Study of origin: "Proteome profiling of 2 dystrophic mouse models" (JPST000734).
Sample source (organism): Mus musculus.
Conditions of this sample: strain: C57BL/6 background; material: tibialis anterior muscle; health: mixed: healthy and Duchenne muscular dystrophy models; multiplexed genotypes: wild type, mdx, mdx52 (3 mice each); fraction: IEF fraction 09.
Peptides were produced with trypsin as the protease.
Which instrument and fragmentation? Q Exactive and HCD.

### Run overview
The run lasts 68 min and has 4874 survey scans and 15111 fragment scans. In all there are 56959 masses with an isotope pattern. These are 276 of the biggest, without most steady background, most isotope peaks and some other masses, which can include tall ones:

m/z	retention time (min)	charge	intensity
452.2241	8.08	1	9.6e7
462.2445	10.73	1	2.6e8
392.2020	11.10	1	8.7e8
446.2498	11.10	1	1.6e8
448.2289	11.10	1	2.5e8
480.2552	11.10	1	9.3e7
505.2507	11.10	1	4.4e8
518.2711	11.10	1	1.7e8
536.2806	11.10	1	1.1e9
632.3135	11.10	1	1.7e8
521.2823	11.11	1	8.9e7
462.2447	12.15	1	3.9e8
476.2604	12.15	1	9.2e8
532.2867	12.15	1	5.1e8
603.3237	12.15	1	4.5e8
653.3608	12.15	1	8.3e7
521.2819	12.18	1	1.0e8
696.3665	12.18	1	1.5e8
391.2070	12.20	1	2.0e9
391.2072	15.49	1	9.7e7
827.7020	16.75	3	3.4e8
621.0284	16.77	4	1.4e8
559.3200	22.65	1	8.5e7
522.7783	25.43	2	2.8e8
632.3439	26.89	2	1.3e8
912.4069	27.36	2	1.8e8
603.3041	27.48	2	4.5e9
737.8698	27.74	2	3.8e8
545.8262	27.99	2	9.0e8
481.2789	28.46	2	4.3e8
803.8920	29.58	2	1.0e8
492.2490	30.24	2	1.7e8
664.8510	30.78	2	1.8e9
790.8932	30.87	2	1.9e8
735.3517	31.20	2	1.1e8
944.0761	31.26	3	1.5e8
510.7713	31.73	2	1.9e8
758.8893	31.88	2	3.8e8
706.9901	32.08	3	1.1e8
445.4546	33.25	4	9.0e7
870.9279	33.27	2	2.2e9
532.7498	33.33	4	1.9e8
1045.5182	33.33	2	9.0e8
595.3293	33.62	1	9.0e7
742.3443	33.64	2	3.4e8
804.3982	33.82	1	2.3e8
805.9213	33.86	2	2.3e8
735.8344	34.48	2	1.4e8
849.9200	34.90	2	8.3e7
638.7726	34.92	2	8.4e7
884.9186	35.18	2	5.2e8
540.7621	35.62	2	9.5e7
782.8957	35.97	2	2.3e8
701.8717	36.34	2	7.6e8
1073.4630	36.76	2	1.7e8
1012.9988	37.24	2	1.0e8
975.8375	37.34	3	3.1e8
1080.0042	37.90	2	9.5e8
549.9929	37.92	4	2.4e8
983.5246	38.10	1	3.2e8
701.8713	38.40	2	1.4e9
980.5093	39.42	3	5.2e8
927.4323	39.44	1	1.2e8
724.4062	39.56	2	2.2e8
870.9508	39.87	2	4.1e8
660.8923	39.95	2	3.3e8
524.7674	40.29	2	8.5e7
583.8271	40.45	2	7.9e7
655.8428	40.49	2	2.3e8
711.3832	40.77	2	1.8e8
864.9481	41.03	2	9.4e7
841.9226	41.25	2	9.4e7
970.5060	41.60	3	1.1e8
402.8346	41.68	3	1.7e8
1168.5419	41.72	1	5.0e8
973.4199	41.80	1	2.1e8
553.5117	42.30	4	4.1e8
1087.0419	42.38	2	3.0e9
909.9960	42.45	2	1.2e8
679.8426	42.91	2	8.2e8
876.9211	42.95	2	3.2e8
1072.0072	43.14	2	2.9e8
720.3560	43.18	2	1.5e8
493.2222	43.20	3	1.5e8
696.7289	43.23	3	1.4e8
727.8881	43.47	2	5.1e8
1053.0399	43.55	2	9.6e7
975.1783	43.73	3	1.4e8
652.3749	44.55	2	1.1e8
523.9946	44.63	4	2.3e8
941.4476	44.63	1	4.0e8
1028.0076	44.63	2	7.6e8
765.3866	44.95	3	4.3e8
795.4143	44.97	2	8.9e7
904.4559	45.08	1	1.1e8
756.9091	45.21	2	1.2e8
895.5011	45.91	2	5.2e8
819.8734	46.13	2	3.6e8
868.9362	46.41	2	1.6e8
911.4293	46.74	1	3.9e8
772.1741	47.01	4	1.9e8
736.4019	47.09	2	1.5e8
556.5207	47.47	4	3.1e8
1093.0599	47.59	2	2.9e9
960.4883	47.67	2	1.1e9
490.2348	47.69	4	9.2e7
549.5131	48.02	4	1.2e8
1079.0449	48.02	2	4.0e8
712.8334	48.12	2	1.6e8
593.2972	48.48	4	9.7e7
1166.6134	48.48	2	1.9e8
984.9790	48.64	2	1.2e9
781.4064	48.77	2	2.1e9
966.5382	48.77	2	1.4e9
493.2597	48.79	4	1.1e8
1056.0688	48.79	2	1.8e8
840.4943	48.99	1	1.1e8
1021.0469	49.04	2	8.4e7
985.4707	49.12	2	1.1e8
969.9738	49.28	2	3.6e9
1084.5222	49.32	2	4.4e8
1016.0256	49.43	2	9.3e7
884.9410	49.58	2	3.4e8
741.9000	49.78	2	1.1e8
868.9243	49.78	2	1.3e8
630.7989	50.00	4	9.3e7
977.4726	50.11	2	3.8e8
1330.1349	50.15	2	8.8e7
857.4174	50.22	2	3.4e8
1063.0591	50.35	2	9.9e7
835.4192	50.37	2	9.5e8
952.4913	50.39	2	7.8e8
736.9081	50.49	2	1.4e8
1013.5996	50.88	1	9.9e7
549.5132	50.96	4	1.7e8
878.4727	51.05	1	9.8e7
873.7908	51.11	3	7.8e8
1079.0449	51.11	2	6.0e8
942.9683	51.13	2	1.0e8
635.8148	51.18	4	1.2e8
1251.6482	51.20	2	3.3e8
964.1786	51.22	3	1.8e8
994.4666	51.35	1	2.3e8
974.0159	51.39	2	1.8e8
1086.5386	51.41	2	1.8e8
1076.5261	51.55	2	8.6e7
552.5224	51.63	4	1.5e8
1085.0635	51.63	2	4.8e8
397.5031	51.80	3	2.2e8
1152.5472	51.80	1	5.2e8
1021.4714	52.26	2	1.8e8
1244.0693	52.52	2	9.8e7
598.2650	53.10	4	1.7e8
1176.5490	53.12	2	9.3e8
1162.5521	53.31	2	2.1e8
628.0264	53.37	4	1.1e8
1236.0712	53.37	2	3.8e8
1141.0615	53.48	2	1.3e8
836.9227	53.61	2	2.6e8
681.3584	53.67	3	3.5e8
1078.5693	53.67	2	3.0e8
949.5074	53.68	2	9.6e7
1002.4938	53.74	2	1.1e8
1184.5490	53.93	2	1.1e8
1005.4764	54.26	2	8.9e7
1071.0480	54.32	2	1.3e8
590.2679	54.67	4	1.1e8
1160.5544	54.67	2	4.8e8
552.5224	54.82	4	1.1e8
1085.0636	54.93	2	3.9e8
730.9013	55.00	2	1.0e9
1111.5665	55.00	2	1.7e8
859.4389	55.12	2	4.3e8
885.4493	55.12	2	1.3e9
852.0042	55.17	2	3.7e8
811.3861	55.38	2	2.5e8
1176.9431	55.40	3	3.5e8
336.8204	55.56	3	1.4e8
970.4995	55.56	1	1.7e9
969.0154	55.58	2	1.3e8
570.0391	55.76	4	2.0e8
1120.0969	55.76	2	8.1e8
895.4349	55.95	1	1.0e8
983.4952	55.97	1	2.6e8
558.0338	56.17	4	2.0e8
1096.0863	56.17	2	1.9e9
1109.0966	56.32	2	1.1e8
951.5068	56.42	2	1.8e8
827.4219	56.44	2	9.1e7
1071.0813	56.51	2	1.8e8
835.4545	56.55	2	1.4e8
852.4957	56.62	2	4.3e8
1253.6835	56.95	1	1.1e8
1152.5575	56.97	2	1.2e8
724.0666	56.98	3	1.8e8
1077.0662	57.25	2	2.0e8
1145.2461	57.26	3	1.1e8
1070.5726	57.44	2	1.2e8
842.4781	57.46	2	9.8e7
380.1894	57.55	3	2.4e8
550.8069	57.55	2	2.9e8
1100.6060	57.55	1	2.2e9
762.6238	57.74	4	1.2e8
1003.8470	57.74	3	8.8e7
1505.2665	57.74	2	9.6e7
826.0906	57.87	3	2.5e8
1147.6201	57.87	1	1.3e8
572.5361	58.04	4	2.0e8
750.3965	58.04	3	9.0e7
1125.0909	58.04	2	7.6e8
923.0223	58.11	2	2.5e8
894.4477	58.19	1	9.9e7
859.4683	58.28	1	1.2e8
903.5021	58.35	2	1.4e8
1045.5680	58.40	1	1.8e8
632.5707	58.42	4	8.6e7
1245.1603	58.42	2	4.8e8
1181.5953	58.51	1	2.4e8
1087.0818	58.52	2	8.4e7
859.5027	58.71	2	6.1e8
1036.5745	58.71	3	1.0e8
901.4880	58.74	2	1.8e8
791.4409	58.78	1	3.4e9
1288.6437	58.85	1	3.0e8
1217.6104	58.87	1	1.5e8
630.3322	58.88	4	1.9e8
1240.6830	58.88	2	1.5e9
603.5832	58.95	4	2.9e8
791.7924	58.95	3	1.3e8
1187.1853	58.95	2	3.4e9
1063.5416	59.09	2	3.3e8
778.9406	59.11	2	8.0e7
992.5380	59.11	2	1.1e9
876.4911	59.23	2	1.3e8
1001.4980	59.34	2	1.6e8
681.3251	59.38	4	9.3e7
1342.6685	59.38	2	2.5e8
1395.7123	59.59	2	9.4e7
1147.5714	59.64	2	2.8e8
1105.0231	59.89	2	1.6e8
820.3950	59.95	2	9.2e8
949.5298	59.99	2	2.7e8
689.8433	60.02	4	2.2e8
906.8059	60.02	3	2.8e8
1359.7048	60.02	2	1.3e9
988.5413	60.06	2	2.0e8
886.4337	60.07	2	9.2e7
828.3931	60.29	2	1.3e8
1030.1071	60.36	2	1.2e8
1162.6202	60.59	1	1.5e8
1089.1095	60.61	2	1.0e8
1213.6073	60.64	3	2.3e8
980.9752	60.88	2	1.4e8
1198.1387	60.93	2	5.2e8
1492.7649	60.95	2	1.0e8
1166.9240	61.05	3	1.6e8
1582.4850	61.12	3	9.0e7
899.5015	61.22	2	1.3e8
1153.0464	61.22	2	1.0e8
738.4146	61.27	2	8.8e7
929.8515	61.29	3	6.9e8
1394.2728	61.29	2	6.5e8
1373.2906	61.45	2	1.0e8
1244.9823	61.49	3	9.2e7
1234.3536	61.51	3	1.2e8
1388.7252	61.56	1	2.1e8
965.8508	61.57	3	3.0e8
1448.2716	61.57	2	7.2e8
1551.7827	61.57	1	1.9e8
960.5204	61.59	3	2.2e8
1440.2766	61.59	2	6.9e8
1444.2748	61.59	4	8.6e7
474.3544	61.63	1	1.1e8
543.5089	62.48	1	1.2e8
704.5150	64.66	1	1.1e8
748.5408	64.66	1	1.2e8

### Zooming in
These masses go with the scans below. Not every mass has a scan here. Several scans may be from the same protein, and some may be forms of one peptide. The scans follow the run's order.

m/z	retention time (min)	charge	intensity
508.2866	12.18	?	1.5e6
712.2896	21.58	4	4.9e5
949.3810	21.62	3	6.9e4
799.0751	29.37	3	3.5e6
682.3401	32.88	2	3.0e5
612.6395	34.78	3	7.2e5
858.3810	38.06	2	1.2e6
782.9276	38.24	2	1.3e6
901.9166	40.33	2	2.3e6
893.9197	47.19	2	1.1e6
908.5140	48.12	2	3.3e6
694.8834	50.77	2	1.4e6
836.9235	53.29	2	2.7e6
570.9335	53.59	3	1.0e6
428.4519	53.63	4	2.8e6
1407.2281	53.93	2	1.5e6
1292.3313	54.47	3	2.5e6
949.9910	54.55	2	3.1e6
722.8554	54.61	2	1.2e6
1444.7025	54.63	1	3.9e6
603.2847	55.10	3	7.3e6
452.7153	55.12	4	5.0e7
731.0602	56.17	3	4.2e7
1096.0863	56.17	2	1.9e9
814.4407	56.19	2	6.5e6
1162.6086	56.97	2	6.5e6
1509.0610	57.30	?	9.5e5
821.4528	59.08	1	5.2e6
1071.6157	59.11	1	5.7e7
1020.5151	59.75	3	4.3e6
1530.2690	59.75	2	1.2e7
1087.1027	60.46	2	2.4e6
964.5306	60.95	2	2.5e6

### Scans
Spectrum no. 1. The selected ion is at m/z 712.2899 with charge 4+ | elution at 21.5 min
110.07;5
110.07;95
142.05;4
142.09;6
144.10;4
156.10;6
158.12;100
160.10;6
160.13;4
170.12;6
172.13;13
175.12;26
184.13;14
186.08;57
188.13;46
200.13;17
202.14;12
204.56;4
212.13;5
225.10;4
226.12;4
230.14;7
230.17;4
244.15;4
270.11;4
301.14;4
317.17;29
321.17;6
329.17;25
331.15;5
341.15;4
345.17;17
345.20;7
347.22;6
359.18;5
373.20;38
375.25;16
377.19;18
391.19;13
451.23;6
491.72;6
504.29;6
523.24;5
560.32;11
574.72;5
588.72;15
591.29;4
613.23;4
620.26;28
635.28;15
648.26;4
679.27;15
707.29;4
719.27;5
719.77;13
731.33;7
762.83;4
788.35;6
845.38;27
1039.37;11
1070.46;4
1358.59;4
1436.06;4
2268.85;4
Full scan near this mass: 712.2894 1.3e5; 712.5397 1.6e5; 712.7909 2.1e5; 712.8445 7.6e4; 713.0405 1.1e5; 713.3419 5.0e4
What it could be:
- (+229.16)-DC(+57.02)N(+0.98)SC(+57.02)GDHFNPDGASHGGPQDTDR, probability 0.99
Source protein: Copper chaperone for superoxide dismutase (Ccs, Q9WU84)
Assigned peaks:
110.07 → Imm-H
175.12 → y1
230.17 → tag ion
270.11 → PDG internal
341.15 → PQD internal
345.20 → b1
391.19 → y3
491.72 → y9^2
588.72 → b8^2
620.26 → b3
707.29 → b4
719.27 → b10^2
731.33 → y6
788.35 → y7
845.38 → y8
1039.37 → b7

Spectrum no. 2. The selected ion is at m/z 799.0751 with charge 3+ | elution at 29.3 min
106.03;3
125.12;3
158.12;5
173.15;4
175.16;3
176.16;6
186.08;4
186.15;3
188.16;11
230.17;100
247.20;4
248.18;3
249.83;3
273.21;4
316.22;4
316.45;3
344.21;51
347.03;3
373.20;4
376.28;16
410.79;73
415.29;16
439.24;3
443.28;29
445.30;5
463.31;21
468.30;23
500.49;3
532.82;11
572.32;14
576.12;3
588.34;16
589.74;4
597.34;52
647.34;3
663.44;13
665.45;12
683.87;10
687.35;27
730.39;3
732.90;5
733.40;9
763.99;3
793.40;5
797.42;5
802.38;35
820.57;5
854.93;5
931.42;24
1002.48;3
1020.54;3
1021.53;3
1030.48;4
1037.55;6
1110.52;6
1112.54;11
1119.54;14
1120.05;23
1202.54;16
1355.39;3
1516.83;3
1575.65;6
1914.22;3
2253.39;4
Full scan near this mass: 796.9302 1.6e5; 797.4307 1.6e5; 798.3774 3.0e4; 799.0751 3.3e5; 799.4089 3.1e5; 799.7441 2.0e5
What it could be:
- (+229.16)-NVEDDEVGDEEDK(+229.16)SK(+229.16), probability 0.99
Source protein: Bridge-like lipid transfer protein family member 2 (Bltp2, Q5SYL3)
Assigned peaks:
230.17 → tag ion
316.22 → a1
344.21 → b1
376.28 → y1
410.79 → y3^2
415.29 → a2
443.28 → b2
445.30 → y2-18
463.31 → y2
468.30 → y4^2
532.82 → y5^2
572.32 → b3
588.34 → y6-18^2
597.34 → y6^2
687.35 → b4
732.90 → y9^2
793.40 → precursor-17^3
797.42 → y10^2
802.38 → b5
820.57 → y3
854.93 → y11^2
931.42 → b6
1030.48 → b7
1202.54 → b9
1575.65 → b12

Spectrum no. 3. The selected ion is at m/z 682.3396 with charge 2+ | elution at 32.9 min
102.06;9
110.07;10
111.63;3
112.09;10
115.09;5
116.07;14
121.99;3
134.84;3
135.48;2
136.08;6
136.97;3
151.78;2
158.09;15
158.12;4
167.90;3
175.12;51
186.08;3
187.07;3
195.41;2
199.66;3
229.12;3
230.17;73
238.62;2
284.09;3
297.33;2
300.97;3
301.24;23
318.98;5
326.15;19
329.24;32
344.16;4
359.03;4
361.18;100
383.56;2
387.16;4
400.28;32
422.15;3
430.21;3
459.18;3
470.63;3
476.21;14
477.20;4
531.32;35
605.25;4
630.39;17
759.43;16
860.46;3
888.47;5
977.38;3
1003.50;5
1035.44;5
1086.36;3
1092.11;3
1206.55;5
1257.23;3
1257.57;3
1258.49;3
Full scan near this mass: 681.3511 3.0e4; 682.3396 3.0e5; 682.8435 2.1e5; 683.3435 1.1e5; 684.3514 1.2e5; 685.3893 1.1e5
What it could be:
- (+229.16)-VAMVEEN(+0.98)GER, probability 0.99
Source protein: NudC domain-containing protein 3 (Nudcd3, Q8R1N4)
Assigned peaks:
102.06 → Imm-E
112.09 → Imm-R-17
158.09 → y1-17
175.12 → y1
187.07 → GE internal
229.12 → VE internal
230.17 → tag ion
301.24 → a1
329.24 → b1
344.16 → y3-17
361.18 → y3
400.28 → b2
459.18 → y4-17
476.21 → y4
531.32 → b3
605.25 → y5
630.39 → b4
759.43 → b5
888.47 → b6
1003.50 → b7
1035.44 → y9

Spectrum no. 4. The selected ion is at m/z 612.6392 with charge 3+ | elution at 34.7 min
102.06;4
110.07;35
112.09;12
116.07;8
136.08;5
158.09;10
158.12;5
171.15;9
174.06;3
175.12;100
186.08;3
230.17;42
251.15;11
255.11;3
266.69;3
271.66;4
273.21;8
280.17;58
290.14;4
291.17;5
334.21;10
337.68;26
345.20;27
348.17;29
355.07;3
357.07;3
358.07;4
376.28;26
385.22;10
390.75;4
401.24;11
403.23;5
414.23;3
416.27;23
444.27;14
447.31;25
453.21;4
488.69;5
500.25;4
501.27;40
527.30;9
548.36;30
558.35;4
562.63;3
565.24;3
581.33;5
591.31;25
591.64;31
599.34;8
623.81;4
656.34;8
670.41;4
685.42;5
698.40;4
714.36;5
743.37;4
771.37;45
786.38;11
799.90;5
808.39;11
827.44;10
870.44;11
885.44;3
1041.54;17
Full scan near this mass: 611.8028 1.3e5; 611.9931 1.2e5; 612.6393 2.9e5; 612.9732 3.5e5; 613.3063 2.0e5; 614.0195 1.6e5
What it could be:
- (+229.16)-DVM(+15.99)EDVVEDRLDR, probability 0.99
Source protein: Syntaxin-binding protein 2 (Stxbp2, Q64324)
Assigned peaks:
102.06 → Imm-E
112.09 → Imm-R-17
158.09 → y1-17
175.12 → y1
230.17 → tag ion
271.66 → y4-17^2
280.17 → y4^2
290.14 → y2
337.68 → y5^2
345.20 → b1
385.22 → y3-18
403.23 → y3
416.27 → a2
444.27 → b2
500.25 → VEDR internal
501.27 → y8^2
527.30 → b3-64
591.31 → b3
656.34 → y5-18
771.37 → b5-64
786.38 → y6-17
870.44 → b6-64
885.44 → y7-17

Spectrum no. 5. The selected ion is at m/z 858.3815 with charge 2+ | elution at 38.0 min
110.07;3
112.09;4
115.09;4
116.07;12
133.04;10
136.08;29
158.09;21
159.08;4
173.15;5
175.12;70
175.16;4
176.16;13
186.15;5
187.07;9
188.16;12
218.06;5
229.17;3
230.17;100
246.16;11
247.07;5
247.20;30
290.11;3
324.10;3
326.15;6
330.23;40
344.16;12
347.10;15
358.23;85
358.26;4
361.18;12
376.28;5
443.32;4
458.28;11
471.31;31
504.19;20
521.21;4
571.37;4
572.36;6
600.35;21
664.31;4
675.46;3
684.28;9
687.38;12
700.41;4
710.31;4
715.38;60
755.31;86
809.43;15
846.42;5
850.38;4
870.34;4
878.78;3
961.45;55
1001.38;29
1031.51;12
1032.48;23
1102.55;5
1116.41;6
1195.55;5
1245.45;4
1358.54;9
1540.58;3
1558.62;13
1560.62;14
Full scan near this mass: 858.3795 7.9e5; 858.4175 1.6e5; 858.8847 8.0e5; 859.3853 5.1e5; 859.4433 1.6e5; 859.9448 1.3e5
What it could be:
- (+229.16)-QLEDMN(+0.98)AYC(+57.02)GER, probability 0.99
Source protein: Myosin-binding protein C, slow-type (Mybpc1, Q6P6L5)
Assigned peaks:
112.09 → Imm-R-17
133.04 → Imm-C(cam)
136.08 → Imm-Y
158.09 → y1-17
159.08 → N(+0.98)A-28 internal
175.12 → y1
187.07 → N(+0.98)A internal
218.06 → C(+57.02)G internal
230.17 → tag ion
247.07 → DM internal
324.10 → YC(+57.02) internal
330.23 → a1
344.16 → y3-17
347.10 → C(+57.02)GE internal
358.23 → b1
361.18 → y3
443.32 → a2
471.31 → b2
504.19 → y4-17
521.21 → y4
572.36 → a3
600.35 → b3
684.28 → y5
715.38 → b4
755.31 → y6
846.42 → b5
870.34 → y7
961.45 → b6
1001.38 → y8
1032.48 → b7
1116.41 → y9
1195.55 → b8
1245.45 → y10
1358.54 → y11

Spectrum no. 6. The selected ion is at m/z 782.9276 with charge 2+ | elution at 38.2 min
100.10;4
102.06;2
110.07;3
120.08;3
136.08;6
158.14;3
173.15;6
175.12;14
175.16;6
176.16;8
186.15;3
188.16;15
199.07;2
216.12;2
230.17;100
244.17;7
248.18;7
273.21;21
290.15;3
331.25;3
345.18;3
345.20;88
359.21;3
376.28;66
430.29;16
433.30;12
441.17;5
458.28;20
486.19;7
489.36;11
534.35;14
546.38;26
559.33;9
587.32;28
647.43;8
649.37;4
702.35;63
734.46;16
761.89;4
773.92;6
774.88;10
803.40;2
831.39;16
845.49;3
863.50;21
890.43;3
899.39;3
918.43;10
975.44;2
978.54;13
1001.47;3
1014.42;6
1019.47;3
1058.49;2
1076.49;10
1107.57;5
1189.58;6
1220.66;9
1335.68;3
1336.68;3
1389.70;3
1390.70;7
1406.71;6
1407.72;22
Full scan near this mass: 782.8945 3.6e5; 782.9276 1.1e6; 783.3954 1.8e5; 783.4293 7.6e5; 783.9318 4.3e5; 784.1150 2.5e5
What it could be:
- (+229.16)-DIEDESTGLK(+229.16), probability 0.99
Source protein: Leukocyte elastase inhibitor A (Serpinb1a, Q9D154) (or a close relative)
Assigned peaks:
102.06 → Imm-E
230.17 → tag ion
345.20 → b1
376.28 → y1
430.29 → a2
458.28 → b2
489.36 → y2
546.38 → y3
559.33 → a3
587.32 → b3
647.43 → y4
702.35 → b4
734.46 → y5
773.92 → precursor-18^2
803.40 → a5
831.39 → b5
845.49 → y6-18
863.50 → y6
890.43 → a6
918.43 → b6
978.54 → y7
1001.47 → b7-18
1019.47 → b7
1058.49 → b8-18
1076.49 → b8
1107.57 → y8
1189.58 → b9
1220.66 → y9

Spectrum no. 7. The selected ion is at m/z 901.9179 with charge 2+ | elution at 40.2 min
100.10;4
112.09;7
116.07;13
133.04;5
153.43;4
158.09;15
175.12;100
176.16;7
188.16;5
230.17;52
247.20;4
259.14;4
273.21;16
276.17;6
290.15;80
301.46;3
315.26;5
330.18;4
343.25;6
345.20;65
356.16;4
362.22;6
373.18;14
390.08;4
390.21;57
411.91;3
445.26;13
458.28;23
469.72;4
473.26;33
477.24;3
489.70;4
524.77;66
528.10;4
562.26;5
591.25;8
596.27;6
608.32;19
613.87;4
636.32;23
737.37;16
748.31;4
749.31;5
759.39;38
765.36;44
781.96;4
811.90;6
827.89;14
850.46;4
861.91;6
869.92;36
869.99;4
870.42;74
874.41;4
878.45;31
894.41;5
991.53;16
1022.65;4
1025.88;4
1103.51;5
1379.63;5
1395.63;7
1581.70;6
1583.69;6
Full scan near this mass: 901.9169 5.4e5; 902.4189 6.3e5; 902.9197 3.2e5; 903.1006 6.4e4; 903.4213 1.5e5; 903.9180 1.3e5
What it could be:
- (+229.16)-DQYELLC(+57.02)M(+15.99)DNTR, probability 0.99
Source protein: Inhibitor of carbonic anhydrase (Inhca, Q9DBD0)
Assigned peaks:
112.09 → Imm-R-17
133.04 → Imm-C(cam)
158.09 → y1-17
175.12 → y1
230.17 → tag ion
259.14 → y2-17
276.17 → y2
345.20 → b1
373.18 → y3-17
390.21 → y3
445.26 → a2
473.26 → b2
608.32 → a3
636.32 → b3
737.37 → a4
765.36 → b4
869.92 → precursor-64^2
870.42 → precursor-64^2+i
878.45 → b5
991.53 → b6
1103.51 → y9-64

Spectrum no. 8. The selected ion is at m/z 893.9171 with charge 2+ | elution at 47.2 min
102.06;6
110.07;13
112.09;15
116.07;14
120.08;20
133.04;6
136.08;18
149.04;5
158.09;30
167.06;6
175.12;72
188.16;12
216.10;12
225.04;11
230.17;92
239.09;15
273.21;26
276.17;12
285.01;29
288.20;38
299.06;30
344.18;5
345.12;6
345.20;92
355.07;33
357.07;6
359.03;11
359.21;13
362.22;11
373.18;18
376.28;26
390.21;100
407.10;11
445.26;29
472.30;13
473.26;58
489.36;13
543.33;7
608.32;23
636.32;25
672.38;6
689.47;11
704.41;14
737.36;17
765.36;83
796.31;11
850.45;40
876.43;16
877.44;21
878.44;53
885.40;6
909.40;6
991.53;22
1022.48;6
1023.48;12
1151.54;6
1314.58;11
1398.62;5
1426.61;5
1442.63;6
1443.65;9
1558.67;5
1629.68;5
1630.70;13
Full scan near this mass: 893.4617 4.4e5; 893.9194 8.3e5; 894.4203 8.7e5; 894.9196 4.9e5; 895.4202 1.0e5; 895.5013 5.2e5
Against scan 7, this peptide measures about 16.00 Da lighter. Shared peaks include that scan's b2, b3, b4, b5, b6, y1, y2 and y3.
What it could be:
- (+229.16)-DQYELLC(+57.02)MDNTR, probability 0.99
Source protein: Inhibitor of carbonic anhydrase (Inhca, Q9DBD0)
Assigned peaks:
102.06 → Imm-E
112.09 → Imm-R-17
133.04 → Imm-C(cam)
136.08 → Imm-Y
158.09 → y1-17
175.12 → y1
216.10 → NT internal
230.17 → tag ion
276.17 → y2
345.20 → b1
373.18 → y3-17
390.21 → y3
407.10 → C(+57.02)MD internal
445.26 → a2
473.26 → b2
608.32 → a3
636.32 → b3
737.36 → a4
765.36 → b4
796.31 → y6
850.45 → a5
878.44 → b5
885.40 → precursor-17^2
909.40 → y7
991.53 → b6
1022.48 → y8
1314.58 → y10
1442.63 → y11

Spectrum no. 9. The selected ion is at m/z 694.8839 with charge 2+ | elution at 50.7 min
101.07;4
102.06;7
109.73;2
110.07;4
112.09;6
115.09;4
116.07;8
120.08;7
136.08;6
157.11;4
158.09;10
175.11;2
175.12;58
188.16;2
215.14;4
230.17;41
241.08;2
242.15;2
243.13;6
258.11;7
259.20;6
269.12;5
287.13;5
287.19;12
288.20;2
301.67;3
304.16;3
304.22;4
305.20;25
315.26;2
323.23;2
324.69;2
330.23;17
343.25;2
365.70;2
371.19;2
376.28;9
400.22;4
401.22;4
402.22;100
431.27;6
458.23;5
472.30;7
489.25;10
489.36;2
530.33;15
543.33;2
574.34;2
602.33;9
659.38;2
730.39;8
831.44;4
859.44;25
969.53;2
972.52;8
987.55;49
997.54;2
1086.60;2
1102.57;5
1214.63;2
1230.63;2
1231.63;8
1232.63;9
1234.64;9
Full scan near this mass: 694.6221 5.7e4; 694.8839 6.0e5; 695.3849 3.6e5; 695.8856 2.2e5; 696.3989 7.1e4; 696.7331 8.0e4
What it could be:
- (+229.16)-GN(+0.98)SLQEILER, probability 0.99
Source protein: Vigilin (Hdlbp, Q8VDJ3)
Assigned peaks:
101.07 → Imm-Q
102.06 → Imm-E
112.09 → Imm-R-17
157.11 → y1-18
158.09 → y1-17
175.12 → y1
215.14 → EI-28 internal
230.17 → tag ion
242.15 → LQ internal
243.13 → EI internal
258.11 → QE internal
259.20 → a1
287.13 → y2-17
287.19 → b1
304.16 → y2
371.19 → LQE internal
400.22 → y3-17
402.22 → b2
458.23 → SLQE internal
489.25 → b3
530.33 → y4
574.34 → a4
602.33 → b4
659.38 → y5
730.39 → b5
831.44 → a6
859.44 → b6
969.53 → y8-18
972.52 → b7
987.55 → y8
1102.57 → y9

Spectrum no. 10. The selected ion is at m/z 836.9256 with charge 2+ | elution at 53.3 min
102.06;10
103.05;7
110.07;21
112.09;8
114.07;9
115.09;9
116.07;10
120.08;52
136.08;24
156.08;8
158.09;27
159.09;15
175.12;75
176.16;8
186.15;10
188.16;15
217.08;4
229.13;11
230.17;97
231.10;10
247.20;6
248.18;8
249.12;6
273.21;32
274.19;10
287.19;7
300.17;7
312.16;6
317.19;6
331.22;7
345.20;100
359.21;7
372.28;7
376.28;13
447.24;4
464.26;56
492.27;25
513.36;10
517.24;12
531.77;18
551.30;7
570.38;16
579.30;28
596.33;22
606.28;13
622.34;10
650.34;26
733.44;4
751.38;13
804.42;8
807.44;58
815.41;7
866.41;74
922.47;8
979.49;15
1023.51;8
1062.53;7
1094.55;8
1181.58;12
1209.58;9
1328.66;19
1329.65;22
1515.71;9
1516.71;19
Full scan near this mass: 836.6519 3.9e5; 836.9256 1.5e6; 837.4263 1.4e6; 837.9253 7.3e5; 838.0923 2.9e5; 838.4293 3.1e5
What it could be:
- (+229.16)-DFSATDLTEFAAR, probability 0.99
Source protein: 3-ketoacyl-CoA thiolase, mitochondrial (Acaa2, Q8BWT1)
Assigned peaks:
102.06 → Imm-E
112.09 → Imm-R-17
120.08 → Imm-F
158.09 → y1-17
175.12 → y1
217.08 → TD internal
229.13 → y2-17
230.17 → tag ion
231.10 → TE internal
300.17 → y3-17
317.19 → y3
345.20 → b1
447.24 → y4-17
464.26 → y4
492.27 → b2
551.30 → a3
579.30 → b3
622.34 → a4
650.34 → b4
751.38 → b5
807.44 → y7
866.41 → b6
922.47 → y8
979.49 → b7
1023.51 → y9
1062.53 → b8-18
1094.55 → y10
1181.58 → y11
1209.58 → b9
1328.66 → y12
1329.65 → y12+i

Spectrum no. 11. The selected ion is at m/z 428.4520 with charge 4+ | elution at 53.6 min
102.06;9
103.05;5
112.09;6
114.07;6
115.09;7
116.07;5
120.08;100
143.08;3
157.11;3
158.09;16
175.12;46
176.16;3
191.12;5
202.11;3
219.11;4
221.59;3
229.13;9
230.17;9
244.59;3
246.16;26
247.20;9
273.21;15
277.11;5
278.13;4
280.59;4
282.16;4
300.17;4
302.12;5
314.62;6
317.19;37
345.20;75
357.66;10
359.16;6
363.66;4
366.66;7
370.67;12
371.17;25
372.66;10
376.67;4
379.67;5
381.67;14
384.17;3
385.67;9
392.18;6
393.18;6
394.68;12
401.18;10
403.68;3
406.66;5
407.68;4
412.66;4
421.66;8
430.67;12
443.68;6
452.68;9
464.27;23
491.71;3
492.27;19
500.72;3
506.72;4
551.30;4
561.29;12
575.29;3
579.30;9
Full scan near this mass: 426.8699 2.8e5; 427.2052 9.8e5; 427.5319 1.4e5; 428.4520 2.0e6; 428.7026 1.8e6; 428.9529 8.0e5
Compared with scan 10, this peptide measures about 37.94 Da heavier. The peaks in common include scan 10's b1, b2, b3, y1, y3 and y4.
What it could be:
- (+229.16)-DFSATDLTEFAAR with a potassium ion in place of a proton (+37.956 Da) (unlocalised), probability 0.90
Source protein: 3-ketoacyl-CoA thiolase, mitochondrial (Acaa2, Q8BWT1)
Assigned peaks:
112.09 → Imm-R-17
115.09 → AA-28 internal
120.08 → Imm-F
143.08 → AA internal
157.11 → y1-18
158.09 → y1-17
175.12 → y1
191.12 → FA-28 internal
219.11 → FA internal
229.13 → y2-17
230.17 → tag ion
246.16 → y2
300.17 → y3-17
317.19 → y3
345.20 → b1
464.27 → y4
492.27 → b2
551.30 → a3
561.29 → b3-18
579.30 → b3

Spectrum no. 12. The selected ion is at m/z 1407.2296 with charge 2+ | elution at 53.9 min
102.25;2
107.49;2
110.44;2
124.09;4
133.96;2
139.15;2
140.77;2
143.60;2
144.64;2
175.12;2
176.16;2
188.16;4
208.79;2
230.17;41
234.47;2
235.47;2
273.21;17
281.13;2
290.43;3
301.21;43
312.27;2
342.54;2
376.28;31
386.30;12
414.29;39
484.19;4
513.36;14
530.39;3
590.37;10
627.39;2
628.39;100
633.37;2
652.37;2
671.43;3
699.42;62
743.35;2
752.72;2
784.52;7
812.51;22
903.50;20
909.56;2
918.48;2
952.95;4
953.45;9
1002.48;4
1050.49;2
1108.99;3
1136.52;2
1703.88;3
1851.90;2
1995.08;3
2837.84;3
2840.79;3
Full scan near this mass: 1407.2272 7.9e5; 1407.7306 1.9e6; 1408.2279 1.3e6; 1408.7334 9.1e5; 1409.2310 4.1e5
What it could be:
- (+229.16)-AIVDALPPPC(+57.02)ESAC(+57.02)SLPTDVDK(+229.16), probability 0.90
Source protein: Inorganic pyrophosphatase (Ppa1, Q9D819)
Assigned peaks:
230.17 → tag ion
273.21 → a1
301.21 → b1
376.28 → y1
386.30 → a2
414.29 → b2
484.19 → PPC(+57.02)E internal
513.36 → b3
590.37 → y3
628.39 → b4
671.43 → a5
699.42 → b5
784.52 → a6
812.51 → b6
903.50 → y6
909.56 → b7
952.95 → y15^2

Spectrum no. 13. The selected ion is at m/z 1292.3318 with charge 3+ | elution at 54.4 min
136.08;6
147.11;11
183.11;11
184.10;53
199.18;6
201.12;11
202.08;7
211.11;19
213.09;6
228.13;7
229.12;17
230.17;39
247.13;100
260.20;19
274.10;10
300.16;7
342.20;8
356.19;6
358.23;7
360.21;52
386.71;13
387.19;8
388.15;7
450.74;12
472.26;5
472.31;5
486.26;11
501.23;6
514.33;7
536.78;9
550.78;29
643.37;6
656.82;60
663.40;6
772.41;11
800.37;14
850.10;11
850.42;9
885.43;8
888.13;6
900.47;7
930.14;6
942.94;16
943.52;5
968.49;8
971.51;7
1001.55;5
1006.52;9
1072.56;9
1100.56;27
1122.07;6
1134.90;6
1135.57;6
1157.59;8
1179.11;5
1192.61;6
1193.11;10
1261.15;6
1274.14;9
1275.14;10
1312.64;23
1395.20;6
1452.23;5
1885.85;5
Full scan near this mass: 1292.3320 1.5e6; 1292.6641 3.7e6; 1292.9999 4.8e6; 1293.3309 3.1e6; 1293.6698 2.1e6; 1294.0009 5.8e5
What it could be:
- (+229.16)-QREEQAEADGTESADK(+229.16)AAYLM(+15.99)GVSSGDLLK(+229.16) via the M+2 peak, probability 0.60
Source protein: Myosin-7B (Myh7b, A2AQP0), if the peptide is right
Assigned peaks:
136.08 → Imm-Y
230.17 → tag ion
358.23 → b1
386.71 → b4^2
450.74 → b5^2
486.26 → b6^2
514.33 → b2
550.78 → b7^2
643.37 → b3
772.41 → b4
900.47 → b5
943.52 → a6
971.51 → b6
1072.56 → a7
1100.56 → b7

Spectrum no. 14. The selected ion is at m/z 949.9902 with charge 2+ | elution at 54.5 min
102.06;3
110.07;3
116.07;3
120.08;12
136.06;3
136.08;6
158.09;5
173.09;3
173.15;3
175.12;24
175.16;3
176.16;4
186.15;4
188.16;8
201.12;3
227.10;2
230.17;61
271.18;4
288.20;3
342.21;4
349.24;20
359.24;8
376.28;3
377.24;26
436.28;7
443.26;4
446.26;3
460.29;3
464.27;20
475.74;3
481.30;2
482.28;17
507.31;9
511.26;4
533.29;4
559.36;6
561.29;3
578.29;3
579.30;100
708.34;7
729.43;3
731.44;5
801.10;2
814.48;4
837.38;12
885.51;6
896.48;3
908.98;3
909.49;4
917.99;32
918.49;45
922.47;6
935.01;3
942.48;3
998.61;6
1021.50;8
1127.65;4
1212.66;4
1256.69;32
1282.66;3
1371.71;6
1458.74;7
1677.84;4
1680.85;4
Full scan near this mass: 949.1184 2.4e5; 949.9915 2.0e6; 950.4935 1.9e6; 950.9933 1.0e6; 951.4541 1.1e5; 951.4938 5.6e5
What it could be:
- (+229.16)-FSN(+0.98)EEIAM(+15.99)ATVTALR, probability 0.99
Source protein: Fructose-bisphosphate aldolase A (Aldoa, P05064)
Assigned peaks:
102.06 → Imm-E
120.08 → Imm-F
158.09 → y1-17
173.09 → AT internal
175.12 → y1
201.12 → TV internal
230.17 → tag ion
271.18 → y2-17
288.20 → y2
342.21 → y3-17
349.24 → a1
359.24 → y3
377.24 → b1
436.28 → a2
443.26 → y4-17
446.26 → b2-18
460.29 → y4
464.27 → b2
559.36 → y5
561.29 → b3-18
579.30 → b3
708.34 → b4
731.44 → y7
814.48 → y8-64
837.38 → b5
885.51 → y9-64
917.99 → precursor-64^2
918.49 → precursor-64^2+i
998.61 → y10-64
1021.50 → b7
1127.65 → y11-64
1256.69 → y12-64
1371.71 → y13-64
1458.74 → y14-64

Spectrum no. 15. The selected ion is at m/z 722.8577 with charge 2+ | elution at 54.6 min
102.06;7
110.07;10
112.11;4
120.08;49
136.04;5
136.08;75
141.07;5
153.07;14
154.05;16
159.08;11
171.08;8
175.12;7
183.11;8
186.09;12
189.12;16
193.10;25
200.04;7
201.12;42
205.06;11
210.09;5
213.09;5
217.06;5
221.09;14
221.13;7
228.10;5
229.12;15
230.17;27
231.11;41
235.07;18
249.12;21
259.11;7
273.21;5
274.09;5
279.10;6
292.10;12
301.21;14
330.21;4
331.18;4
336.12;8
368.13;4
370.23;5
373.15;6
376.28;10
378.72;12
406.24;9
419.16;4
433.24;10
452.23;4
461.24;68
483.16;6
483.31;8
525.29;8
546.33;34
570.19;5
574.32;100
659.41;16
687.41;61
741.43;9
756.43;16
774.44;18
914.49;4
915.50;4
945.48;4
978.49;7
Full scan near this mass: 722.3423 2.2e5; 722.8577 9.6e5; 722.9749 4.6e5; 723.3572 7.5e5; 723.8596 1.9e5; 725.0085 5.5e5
What it could be:
- (+229.16)-AC(+57.02)LISM(+15.99)GYDLG, probability 0.99
Source protein: Alpha-actinin-3 (Actn3, O88990) (or a close relative)
Assigned peaks:
136.08 → Imm-Y
183.11 → IS-18 internal
189.12 → y2
193.10 → GY-28 internal
201.12 → IS internal
205.06 → M(+15.99)G internal
217.06 → SM(+15.99)-18 internal
221.09 → GY internal
229.12 → DL internal
230.17 → tag ion
235.07 → SM(+15.99) internal
273.21 → a1
274.09 → SM(+15.99)G-18 internal
279.10 → YD internal
292.10 → SM(+15.99)G internal
301.21 → b1
336.12 → GYD internal
368.13 → M(+15.99)GY internal
433.24 → a2
461.24 → b2
483.16 → M(+15.99)GYD internal
546.33 → a3
574.32 → b3
659.41 → a4
687.41 → b4
756.43 → b5-18
774.44 → b5
914.49 → b7-64
915.50 → b7-64+i
978.49 → b7

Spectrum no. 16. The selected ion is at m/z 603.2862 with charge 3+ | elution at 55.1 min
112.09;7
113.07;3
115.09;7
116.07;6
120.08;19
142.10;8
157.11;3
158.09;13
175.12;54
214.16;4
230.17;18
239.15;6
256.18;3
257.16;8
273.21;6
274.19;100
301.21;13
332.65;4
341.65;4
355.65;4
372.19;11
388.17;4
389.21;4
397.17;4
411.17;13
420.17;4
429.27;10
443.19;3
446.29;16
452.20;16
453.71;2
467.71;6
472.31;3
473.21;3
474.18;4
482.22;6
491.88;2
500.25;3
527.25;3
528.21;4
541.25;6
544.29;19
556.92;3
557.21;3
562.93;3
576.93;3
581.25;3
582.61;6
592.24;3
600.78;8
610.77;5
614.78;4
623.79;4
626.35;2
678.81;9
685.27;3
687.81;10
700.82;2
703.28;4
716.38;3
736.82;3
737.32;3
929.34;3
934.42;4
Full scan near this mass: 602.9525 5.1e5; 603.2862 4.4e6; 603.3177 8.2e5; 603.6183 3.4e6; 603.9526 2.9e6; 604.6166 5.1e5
What it could be:
- (+229.16)-AQDTAELFFEDVR, carrying a potassium ion in place of a proton (+37.956 Da) at an undetermined site, probability 0.90
Source protein: Long-chain specific acyl-CoA dehydrogenase, mitochondrial (Acadl, P51174)
Assigned peaks:
112.09 → Imm-R-17
120.08 → Imm-F
157.11 → y1-18
158.09 → y1-17
175.12 → y1
230.17 → tag ion
256.18 → y2-18
257.16 → y2-17
273.21 → a1
274.19 → y2
301.21 → b1
372.19 → y3-17
389.21 → y3
429.27 → b2
473.21 → y7-18^2
482.22 → y7^2
544.29 → b3
623.79 → y10-18^2
685.27 → y5-18
703.28 → y5
716.38 → b5

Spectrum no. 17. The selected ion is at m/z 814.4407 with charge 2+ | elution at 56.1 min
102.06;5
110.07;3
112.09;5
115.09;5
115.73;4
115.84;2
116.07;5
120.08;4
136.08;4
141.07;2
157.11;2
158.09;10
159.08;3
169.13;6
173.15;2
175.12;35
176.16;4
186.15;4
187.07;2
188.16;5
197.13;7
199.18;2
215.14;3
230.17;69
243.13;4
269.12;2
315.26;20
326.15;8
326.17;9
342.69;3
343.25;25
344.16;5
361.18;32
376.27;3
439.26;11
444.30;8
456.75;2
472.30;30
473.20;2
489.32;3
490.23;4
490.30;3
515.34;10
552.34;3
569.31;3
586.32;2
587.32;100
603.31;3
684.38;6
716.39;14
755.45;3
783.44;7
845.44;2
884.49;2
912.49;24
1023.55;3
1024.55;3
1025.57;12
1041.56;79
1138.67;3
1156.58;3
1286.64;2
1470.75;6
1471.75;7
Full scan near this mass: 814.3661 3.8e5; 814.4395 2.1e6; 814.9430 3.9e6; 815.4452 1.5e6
What it could be:
- (+229.16)-LEDPVELIEGER, probability 0.99
Source protein: Calsequestrin-1 (Casq1, O09165)
Assigned peaks:
102.06 → Imm-E
112.09 → Imm-R-17
157.11 → y1-18
158.09 → y1-17
159.08 → EG-28 internal
169.13 → PV-28 internal
175.12 → y1
187.07 → EG internal
197.13 → PV internal
215.14 → EL-28 internal
230.17 → tag ion
243.13 → EL internal
315.26 → a1
326.17 → PVE internal
343.25 → b1
344.16 → y3-17
361.18 → y3
439.26 → PVEL internal
444.30 → a2
472.30 → b2
473.20 → y4-17
490.23 → y4
552.34 → PVELI internal
569.31 → b3-18
587.32 → b3
603.31 → y5
684.38 → b4
716.39 → y6
755.45 → a5
783.44 → b5
845.44 → y7
884.49 → a6
912.49 → b6
1023.55 → y9-18
1024.55 → y9-18+i
1025.57 → b7
1041.56 → y9
1156.58 → y10

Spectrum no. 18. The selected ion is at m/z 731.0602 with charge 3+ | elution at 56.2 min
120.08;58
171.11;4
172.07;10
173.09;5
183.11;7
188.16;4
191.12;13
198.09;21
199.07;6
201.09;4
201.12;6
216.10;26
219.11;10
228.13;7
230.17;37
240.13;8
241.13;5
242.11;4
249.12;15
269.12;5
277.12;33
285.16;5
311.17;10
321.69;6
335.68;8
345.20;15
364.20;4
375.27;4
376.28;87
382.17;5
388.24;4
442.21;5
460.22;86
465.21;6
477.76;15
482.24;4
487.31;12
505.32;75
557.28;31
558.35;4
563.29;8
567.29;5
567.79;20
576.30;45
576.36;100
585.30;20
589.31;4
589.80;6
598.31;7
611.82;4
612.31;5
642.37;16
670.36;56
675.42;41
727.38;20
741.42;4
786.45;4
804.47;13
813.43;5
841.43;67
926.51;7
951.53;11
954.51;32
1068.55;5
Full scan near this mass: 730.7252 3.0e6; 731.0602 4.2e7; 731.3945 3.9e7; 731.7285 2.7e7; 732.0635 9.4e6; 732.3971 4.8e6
What it could be:
- (+229.16)-DDPIGNLNTAFEVAEK(+229.16), probability 0.99
Source protein: Alpha-actinin-3 (Actn3, O88990)
Assigned peaks:
120.08 → Imm-F
171.11 → IG internal
172.07 → GN internal
173.09 → TA internal
191.12 → AF-28 internal
198.09 → NT-18 internal
201.09 → AE internal
216.10 → NT internal
219.11 → AF internal
228.13 → NL internal
230.17 → tag ion
249.12 → FE-28 internal
277.12 → FE internal
285.16 → IGN internal
345.20 → b1
376.28 → y1
442.21 → b2-18
460.22 → b2
487.31 → y2-18
505.32 → y2
557.28 → b3
558.35 → y3-18
576.36 → y3
642.37 → a4
670.36 → b4
675.42 → y4
727.38 → b5
786.45 → y5-18
804.47 → y5
813.43 → a6
841.43 → b6
926.51 → a7
951.53 → y6
954.51 → b7
1068.55 → b8

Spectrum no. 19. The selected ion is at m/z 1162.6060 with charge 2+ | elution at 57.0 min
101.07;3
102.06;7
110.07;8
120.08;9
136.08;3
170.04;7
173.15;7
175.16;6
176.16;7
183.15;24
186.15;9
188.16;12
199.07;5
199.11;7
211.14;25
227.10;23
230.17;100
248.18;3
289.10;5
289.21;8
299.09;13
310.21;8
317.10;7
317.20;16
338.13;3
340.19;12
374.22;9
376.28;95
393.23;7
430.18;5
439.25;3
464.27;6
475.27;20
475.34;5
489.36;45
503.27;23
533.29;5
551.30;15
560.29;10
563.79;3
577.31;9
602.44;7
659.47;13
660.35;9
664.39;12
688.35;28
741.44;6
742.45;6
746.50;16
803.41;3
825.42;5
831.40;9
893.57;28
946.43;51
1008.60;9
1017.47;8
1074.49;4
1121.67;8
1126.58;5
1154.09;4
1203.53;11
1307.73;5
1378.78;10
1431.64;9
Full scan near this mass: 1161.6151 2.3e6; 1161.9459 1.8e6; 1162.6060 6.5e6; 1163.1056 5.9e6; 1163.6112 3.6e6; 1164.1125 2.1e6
What it could be:
- (+229.16)-SGEGQE(+14.02)DAGELDFSGLLK(+229.16), probability 0.90
Source protein: Myosin-binding protein C, slow-type (Mybpc1, Q6P6L5)
Assigned peaks:
101.07 → Imm-Q
102.06 → Imm-E
120.08 → Imm-F
230.17 → tag ion
289.21 → a1
317.20 → b1
374.22 → b2
376.28 → y1
475.27 → a3
489.36 → y2
503.27 → b3
560.29 → b4
602.44 → y3
659.47 → y4
660.35 → a5
688.35 → b5
746.50 → y5
803.41 → a6
831.40 → b6
893.57 → y6
946.43 → b7
1008.60 → y7
1017.47 → b8
1074.49 → b9
1121.67 → y8
1154.09 → precursor-17^2
1203.53 → b10
1307.73 → y10
1378.78 → y11
1431.64 → b12

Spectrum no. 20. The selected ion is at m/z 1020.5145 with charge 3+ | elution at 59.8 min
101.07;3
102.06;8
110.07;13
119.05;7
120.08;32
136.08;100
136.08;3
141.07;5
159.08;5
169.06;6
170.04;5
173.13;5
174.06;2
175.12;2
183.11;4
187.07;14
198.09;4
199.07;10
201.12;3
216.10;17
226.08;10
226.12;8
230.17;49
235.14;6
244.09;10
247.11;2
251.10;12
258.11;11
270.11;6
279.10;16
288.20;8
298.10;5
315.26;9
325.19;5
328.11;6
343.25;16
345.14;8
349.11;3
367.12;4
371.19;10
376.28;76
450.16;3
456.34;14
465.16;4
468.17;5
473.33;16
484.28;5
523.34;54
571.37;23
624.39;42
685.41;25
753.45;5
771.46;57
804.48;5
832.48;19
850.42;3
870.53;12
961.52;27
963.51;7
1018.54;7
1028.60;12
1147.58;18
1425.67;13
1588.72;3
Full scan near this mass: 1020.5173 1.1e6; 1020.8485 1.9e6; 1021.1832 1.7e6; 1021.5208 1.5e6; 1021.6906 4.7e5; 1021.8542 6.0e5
What it could be:
- (+229.16)-LIDNFEGEYDYVTNEGTVFTFK(+229.16), probability 0.99
Source protein: Prolyl endopeptidase (Prep, Q9QUR6)
Assigned peaks:
102.06 → Imm-E
120.08 → Imm-F
136.08 → Imm-Y
141.07 → GT-18 internal
159.08 → GT internal
169.06 → EG-18 internal
173.13 → VT-28 internal
183.11 → VT-18 internal
187.07 → EG internal
198.09 → TN-18 internal
201.12 → VT internal
216.10 → TN internal
226.08 → NE-18 internal
230.17 → tag ion
244.09 → NE internal
251.10 → YD-28 internal
279.10 → YD internal
315.26 → a1
343.25 → b1
345.14 → TNE internal
376.28 → y1
456.34 → b2
465.16 → GEYD internal
523.34 → y2
571.37 → b3
624.39 → y3
685.41 → b4
753.45 → y4-18
771.46 → y4
804.48 → a5
832.48 → b5
870.53 → y5
961.52 → b6
1018.54 → b7
1028.60 → y7
1147.58 → b8
1425.67 → b10
1588.72 → b11

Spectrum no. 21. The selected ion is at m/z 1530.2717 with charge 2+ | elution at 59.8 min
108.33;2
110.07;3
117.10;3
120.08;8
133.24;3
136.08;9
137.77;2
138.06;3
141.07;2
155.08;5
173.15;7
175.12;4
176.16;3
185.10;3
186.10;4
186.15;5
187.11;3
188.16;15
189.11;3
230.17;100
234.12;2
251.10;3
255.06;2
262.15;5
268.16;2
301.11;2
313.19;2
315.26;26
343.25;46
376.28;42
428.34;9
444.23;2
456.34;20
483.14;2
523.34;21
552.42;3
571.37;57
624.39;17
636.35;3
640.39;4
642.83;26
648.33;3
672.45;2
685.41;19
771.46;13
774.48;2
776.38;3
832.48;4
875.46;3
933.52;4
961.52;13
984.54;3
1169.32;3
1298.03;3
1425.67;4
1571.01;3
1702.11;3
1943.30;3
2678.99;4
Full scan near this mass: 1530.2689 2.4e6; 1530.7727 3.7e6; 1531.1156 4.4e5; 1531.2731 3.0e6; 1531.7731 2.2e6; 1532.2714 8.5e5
The same neutral mass as scan 20, in a different charge state and at about the same time. The peaks in common include that scan's b4, b5, b6, b10, y1, y2, y3 and y4.
What it could be:
- (+229.16)-LIDNFEGEYDYVTNEGTVFTFK(+229.16), probability 0.99
Source protein: Prolyl endopeptidase (Prep, Q9QUR6)
Assigned peaks:
120.08 → Imm-F
136.08 → Imm-Y
230.17 → tag ion
301.11 → NEG internal
315.26 → a1
343.25 → b1
376.28 → y1
428.34 → a2
456.34 → b2
523.34 → y2
571.37 → b3
624.39 → y3
685.41 → b4
771.46 → y4
832.48 → b5
933.52 → a6
961.52 → b6
1425.67 → b10

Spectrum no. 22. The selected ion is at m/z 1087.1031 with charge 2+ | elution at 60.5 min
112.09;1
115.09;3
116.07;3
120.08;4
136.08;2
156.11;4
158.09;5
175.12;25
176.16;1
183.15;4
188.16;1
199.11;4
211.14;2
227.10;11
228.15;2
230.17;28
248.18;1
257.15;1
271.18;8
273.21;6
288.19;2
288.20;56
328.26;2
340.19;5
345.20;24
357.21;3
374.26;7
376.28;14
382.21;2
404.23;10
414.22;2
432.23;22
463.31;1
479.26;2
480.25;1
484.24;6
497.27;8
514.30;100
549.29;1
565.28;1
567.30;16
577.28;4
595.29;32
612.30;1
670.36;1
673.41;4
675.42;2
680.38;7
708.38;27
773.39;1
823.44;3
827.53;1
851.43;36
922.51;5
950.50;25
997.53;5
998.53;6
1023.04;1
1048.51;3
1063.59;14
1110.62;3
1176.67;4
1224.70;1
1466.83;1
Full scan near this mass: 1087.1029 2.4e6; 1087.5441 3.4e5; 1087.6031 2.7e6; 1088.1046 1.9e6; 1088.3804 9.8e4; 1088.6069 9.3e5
What it could be:
- (+229.16)-DSYIE(+14.02)VLLPLGTDPELR, probability 0.90
Source protein: Acyl-coenzyme A thioesterase 9, mitochondrial (Acot9, Q9R0X4) (or a close relative)
Assigned peaks:
112.09 → Imm-R-17
136.08 → Imm-Y
158.09 → y1-17
175.12 → y1
183.15 → LP-28 internal
199.11 → PE-28 internal
211.14 → LP internal
227.10 → PE internal
230.17 → tag ion
257.15 → IE(+14.02) internal
271.18 → y2-17
288.20 → y2
340.19 → PEL internal
345.20 → b1
404.23 → a2
414.22 → b2-18
432.23 → b2
484.24 → PLGTD internal
497.27 → y4-17
514.30 → y4
567.30 → a3
577.28 → b3-18
595.29 → b3
612.30 → y5-17
680.38 → a4
708.38 → b4
823.44 → a5
851.43 → b5
922.51 → a6
950.50 → b6
997.53 → y9
998.53 → y9+i
1063.59 → b7
1110.62 → y10
1176.67 → b8

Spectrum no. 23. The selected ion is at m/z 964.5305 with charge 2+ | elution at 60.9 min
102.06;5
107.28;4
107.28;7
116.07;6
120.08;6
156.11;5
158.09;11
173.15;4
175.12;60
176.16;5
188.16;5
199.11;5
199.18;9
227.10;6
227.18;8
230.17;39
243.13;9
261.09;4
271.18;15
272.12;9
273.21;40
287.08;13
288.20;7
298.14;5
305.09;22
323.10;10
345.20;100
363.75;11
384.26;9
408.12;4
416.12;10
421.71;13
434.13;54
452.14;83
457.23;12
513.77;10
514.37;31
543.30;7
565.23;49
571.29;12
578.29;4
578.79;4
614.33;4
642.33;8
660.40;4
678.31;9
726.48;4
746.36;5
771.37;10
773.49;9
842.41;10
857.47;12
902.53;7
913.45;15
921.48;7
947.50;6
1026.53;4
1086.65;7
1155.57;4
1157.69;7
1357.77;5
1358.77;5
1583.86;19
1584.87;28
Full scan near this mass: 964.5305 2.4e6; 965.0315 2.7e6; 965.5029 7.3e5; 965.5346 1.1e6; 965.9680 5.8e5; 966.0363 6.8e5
What it could be:
- (+229.16)-DPEAEAALELALSITR, probability 0.95
Source protein: Valine--tRNA ligase (Vars1, Q9Z1Q9)
Assigned peaks:
102.06 → Imm-E
158.09 → y1-17
175.12 → y1
230.17 → tag ion
272.12 → AEA internal
298.14 → PEA internal
345.20 → b1
543.30 → a3
571.29 → b3
614.33 → a4
642.33 → b4
660.40 → y6
771.37 → b5
773.49 → y7
842.41 → b6
902.53 → y8
913.45 → b7
1026.53 → b8
1086.65 → y10
1155.57 → b9
1157.69 → y11
1357.77 → y13
1358.77 → y13+i
1583.86 → y15
1584.87 → y15+i

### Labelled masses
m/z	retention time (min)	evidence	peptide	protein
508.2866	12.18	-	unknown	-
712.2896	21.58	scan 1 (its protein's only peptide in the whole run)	(+229.16)-DC(+57.02)N(+0.98)SC(+57.02)GDHFNPDGASHGGPQDTDR	Ccs (rests on one peptide)
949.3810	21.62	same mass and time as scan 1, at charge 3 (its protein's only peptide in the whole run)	(+229.16)-DC(+57.02)N(+0.98)SC(+57.02)GDHFNPDGASHGGPQDTDR	Ccs (rests on one peptide)
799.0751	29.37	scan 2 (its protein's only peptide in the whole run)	(+229.16)-NVEDDEVGDEEDK(+229.16)SK(+229.16)	Bltp2 (rests on one peptide)
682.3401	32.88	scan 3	(+229.16)-VAMVEEN(+0.98)GER	Nudcd3
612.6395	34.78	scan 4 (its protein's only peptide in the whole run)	(+229.16)-DVM(+15.99)EDVVEDRLDR	Stxbp2 (rests on one peptide)
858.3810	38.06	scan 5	(+229.16)-QLEDMN(+0.98)AYC(+57.02)GER	Mybpc1
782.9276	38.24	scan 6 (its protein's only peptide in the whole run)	(+229.16)-DIEDESTGLK(+229.16)	Serpinb1a (or a close relative) (rests on one peptide)
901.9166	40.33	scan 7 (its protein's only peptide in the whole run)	(+229.16)-DQYELLC(+57.02)M(+15.99)DNTR	Inhca (rests on one peptide)
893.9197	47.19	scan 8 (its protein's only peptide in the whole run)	(+229.16)-DQYELLC(+57.02)MDNTR	Inhca (rests on one peptide)
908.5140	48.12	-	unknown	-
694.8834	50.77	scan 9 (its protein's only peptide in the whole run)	(+229.16)-GN(+0.98)SLQEILER	Hdlbp (rests on one peptide)
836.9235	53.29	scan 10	(+229.16)-DFSATDLTEFAAR	Acaa2
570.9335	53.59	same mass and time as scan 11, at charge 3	(+229.16)-DFSATDLTEFAAR + a potassium ion in place of a proton (+37.956 Da) (site open)	Acaa2
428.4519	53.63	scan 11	(+229.16)-DFSATDLTEFAAR and a potassium ion in place of a proton (+37.956 Da), position not fixed by the fragments	Acaa2
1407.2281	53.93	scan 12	(+229.16)-AIVDALPPPC(+57.02)ESAC(+57.02)SLPTDVDK(+229.16)	Ppa1
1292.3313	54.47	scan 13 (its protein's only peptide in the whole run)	(+229.16)-QREEQAEADGTESADK(+229.16)AAYLM(+15.99)GVSSGDLLK(+229.16) via the M+2 peak (uncertain)	Myh7b, if the peptide is right (rests on one peptide)
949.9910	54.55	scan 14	(+229.16)-FSN(+0.98)EEIAM(+15.99)ATVTALR	Aldoa
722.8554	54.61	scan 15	(+229.16)-AC(+57.02)LISM(+15.99)GYDLG	Actn3 (or a close relative)
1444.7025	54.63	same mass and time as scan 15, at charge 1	(+229.16)-AC(+57.02)LISM(+15.99)GYDLG	Actn3 (or a close relative)
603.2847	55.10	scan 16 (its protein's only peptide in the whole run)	(+229.16)-AQDTAELFFEDVR with a potassium ion in place of a proton (+37.956 Da) (unlocalised)	Acadl (rests on one peptide)
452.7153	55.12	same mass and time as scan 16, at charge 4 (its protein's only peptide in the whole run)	(+229.16)-AQDTAELFFEDVR plus a potassium ion in place of a proton (+37.956 Da), site not determined	Acadl (rests on one peptide)
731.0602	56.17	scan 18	(+229.16)-DDPIGNLNTAFEVAEK(+229.16)	Actn3
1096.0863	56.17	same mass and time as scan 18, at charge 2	(+229.16)-DDPIGNLNTAFEVAEK(+229.16)	Actn3
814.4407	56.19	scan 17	(+229.16)-LEDPVELIEGER	Casq1
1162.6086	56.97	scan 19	(+229.16)-SGEGQE(+14.02)DAGELDFSGLLK(+229.16)	Mybpc1
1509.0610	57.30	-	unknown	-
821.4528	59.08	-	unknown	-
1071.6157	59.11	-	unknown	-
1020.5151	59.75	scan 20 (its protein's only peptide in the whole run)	(+229.16)-LIDNFEGEYDYVTNEGTVFTFK(+229.16)	Prep (rests on one peptide)
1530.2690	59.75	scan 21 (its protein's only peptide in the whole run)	(+229.16)-LIDNFEGEYDYVTNEGTVFTFK(+229.16)	Prep (rests on one peptide)
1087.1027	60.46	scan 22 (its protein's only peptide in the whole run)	(+229.16)-DSYIE(+14.02)VLLPLGTDPELR	Acot9 (or a close relative) (rests on one peptide)
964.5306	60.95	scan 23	(+229.16)-DPEAEAALELALSITR	Vars1

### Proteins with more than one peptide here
- Scans 5 and 19: 2 peptides of Myosin-binding protein C, slow-type (Mybpc1, Q6P6L5). These scans cover residues 179-196 and 348-359 of its 1124 residues.
- Scans 15 and 18: 2 peptides of Alpha-actinin-3 (Actn3, O88990). These scans cover residues 212-227 and 786-796 of its 900 residues. 1 of the peptides could also come from a close relative.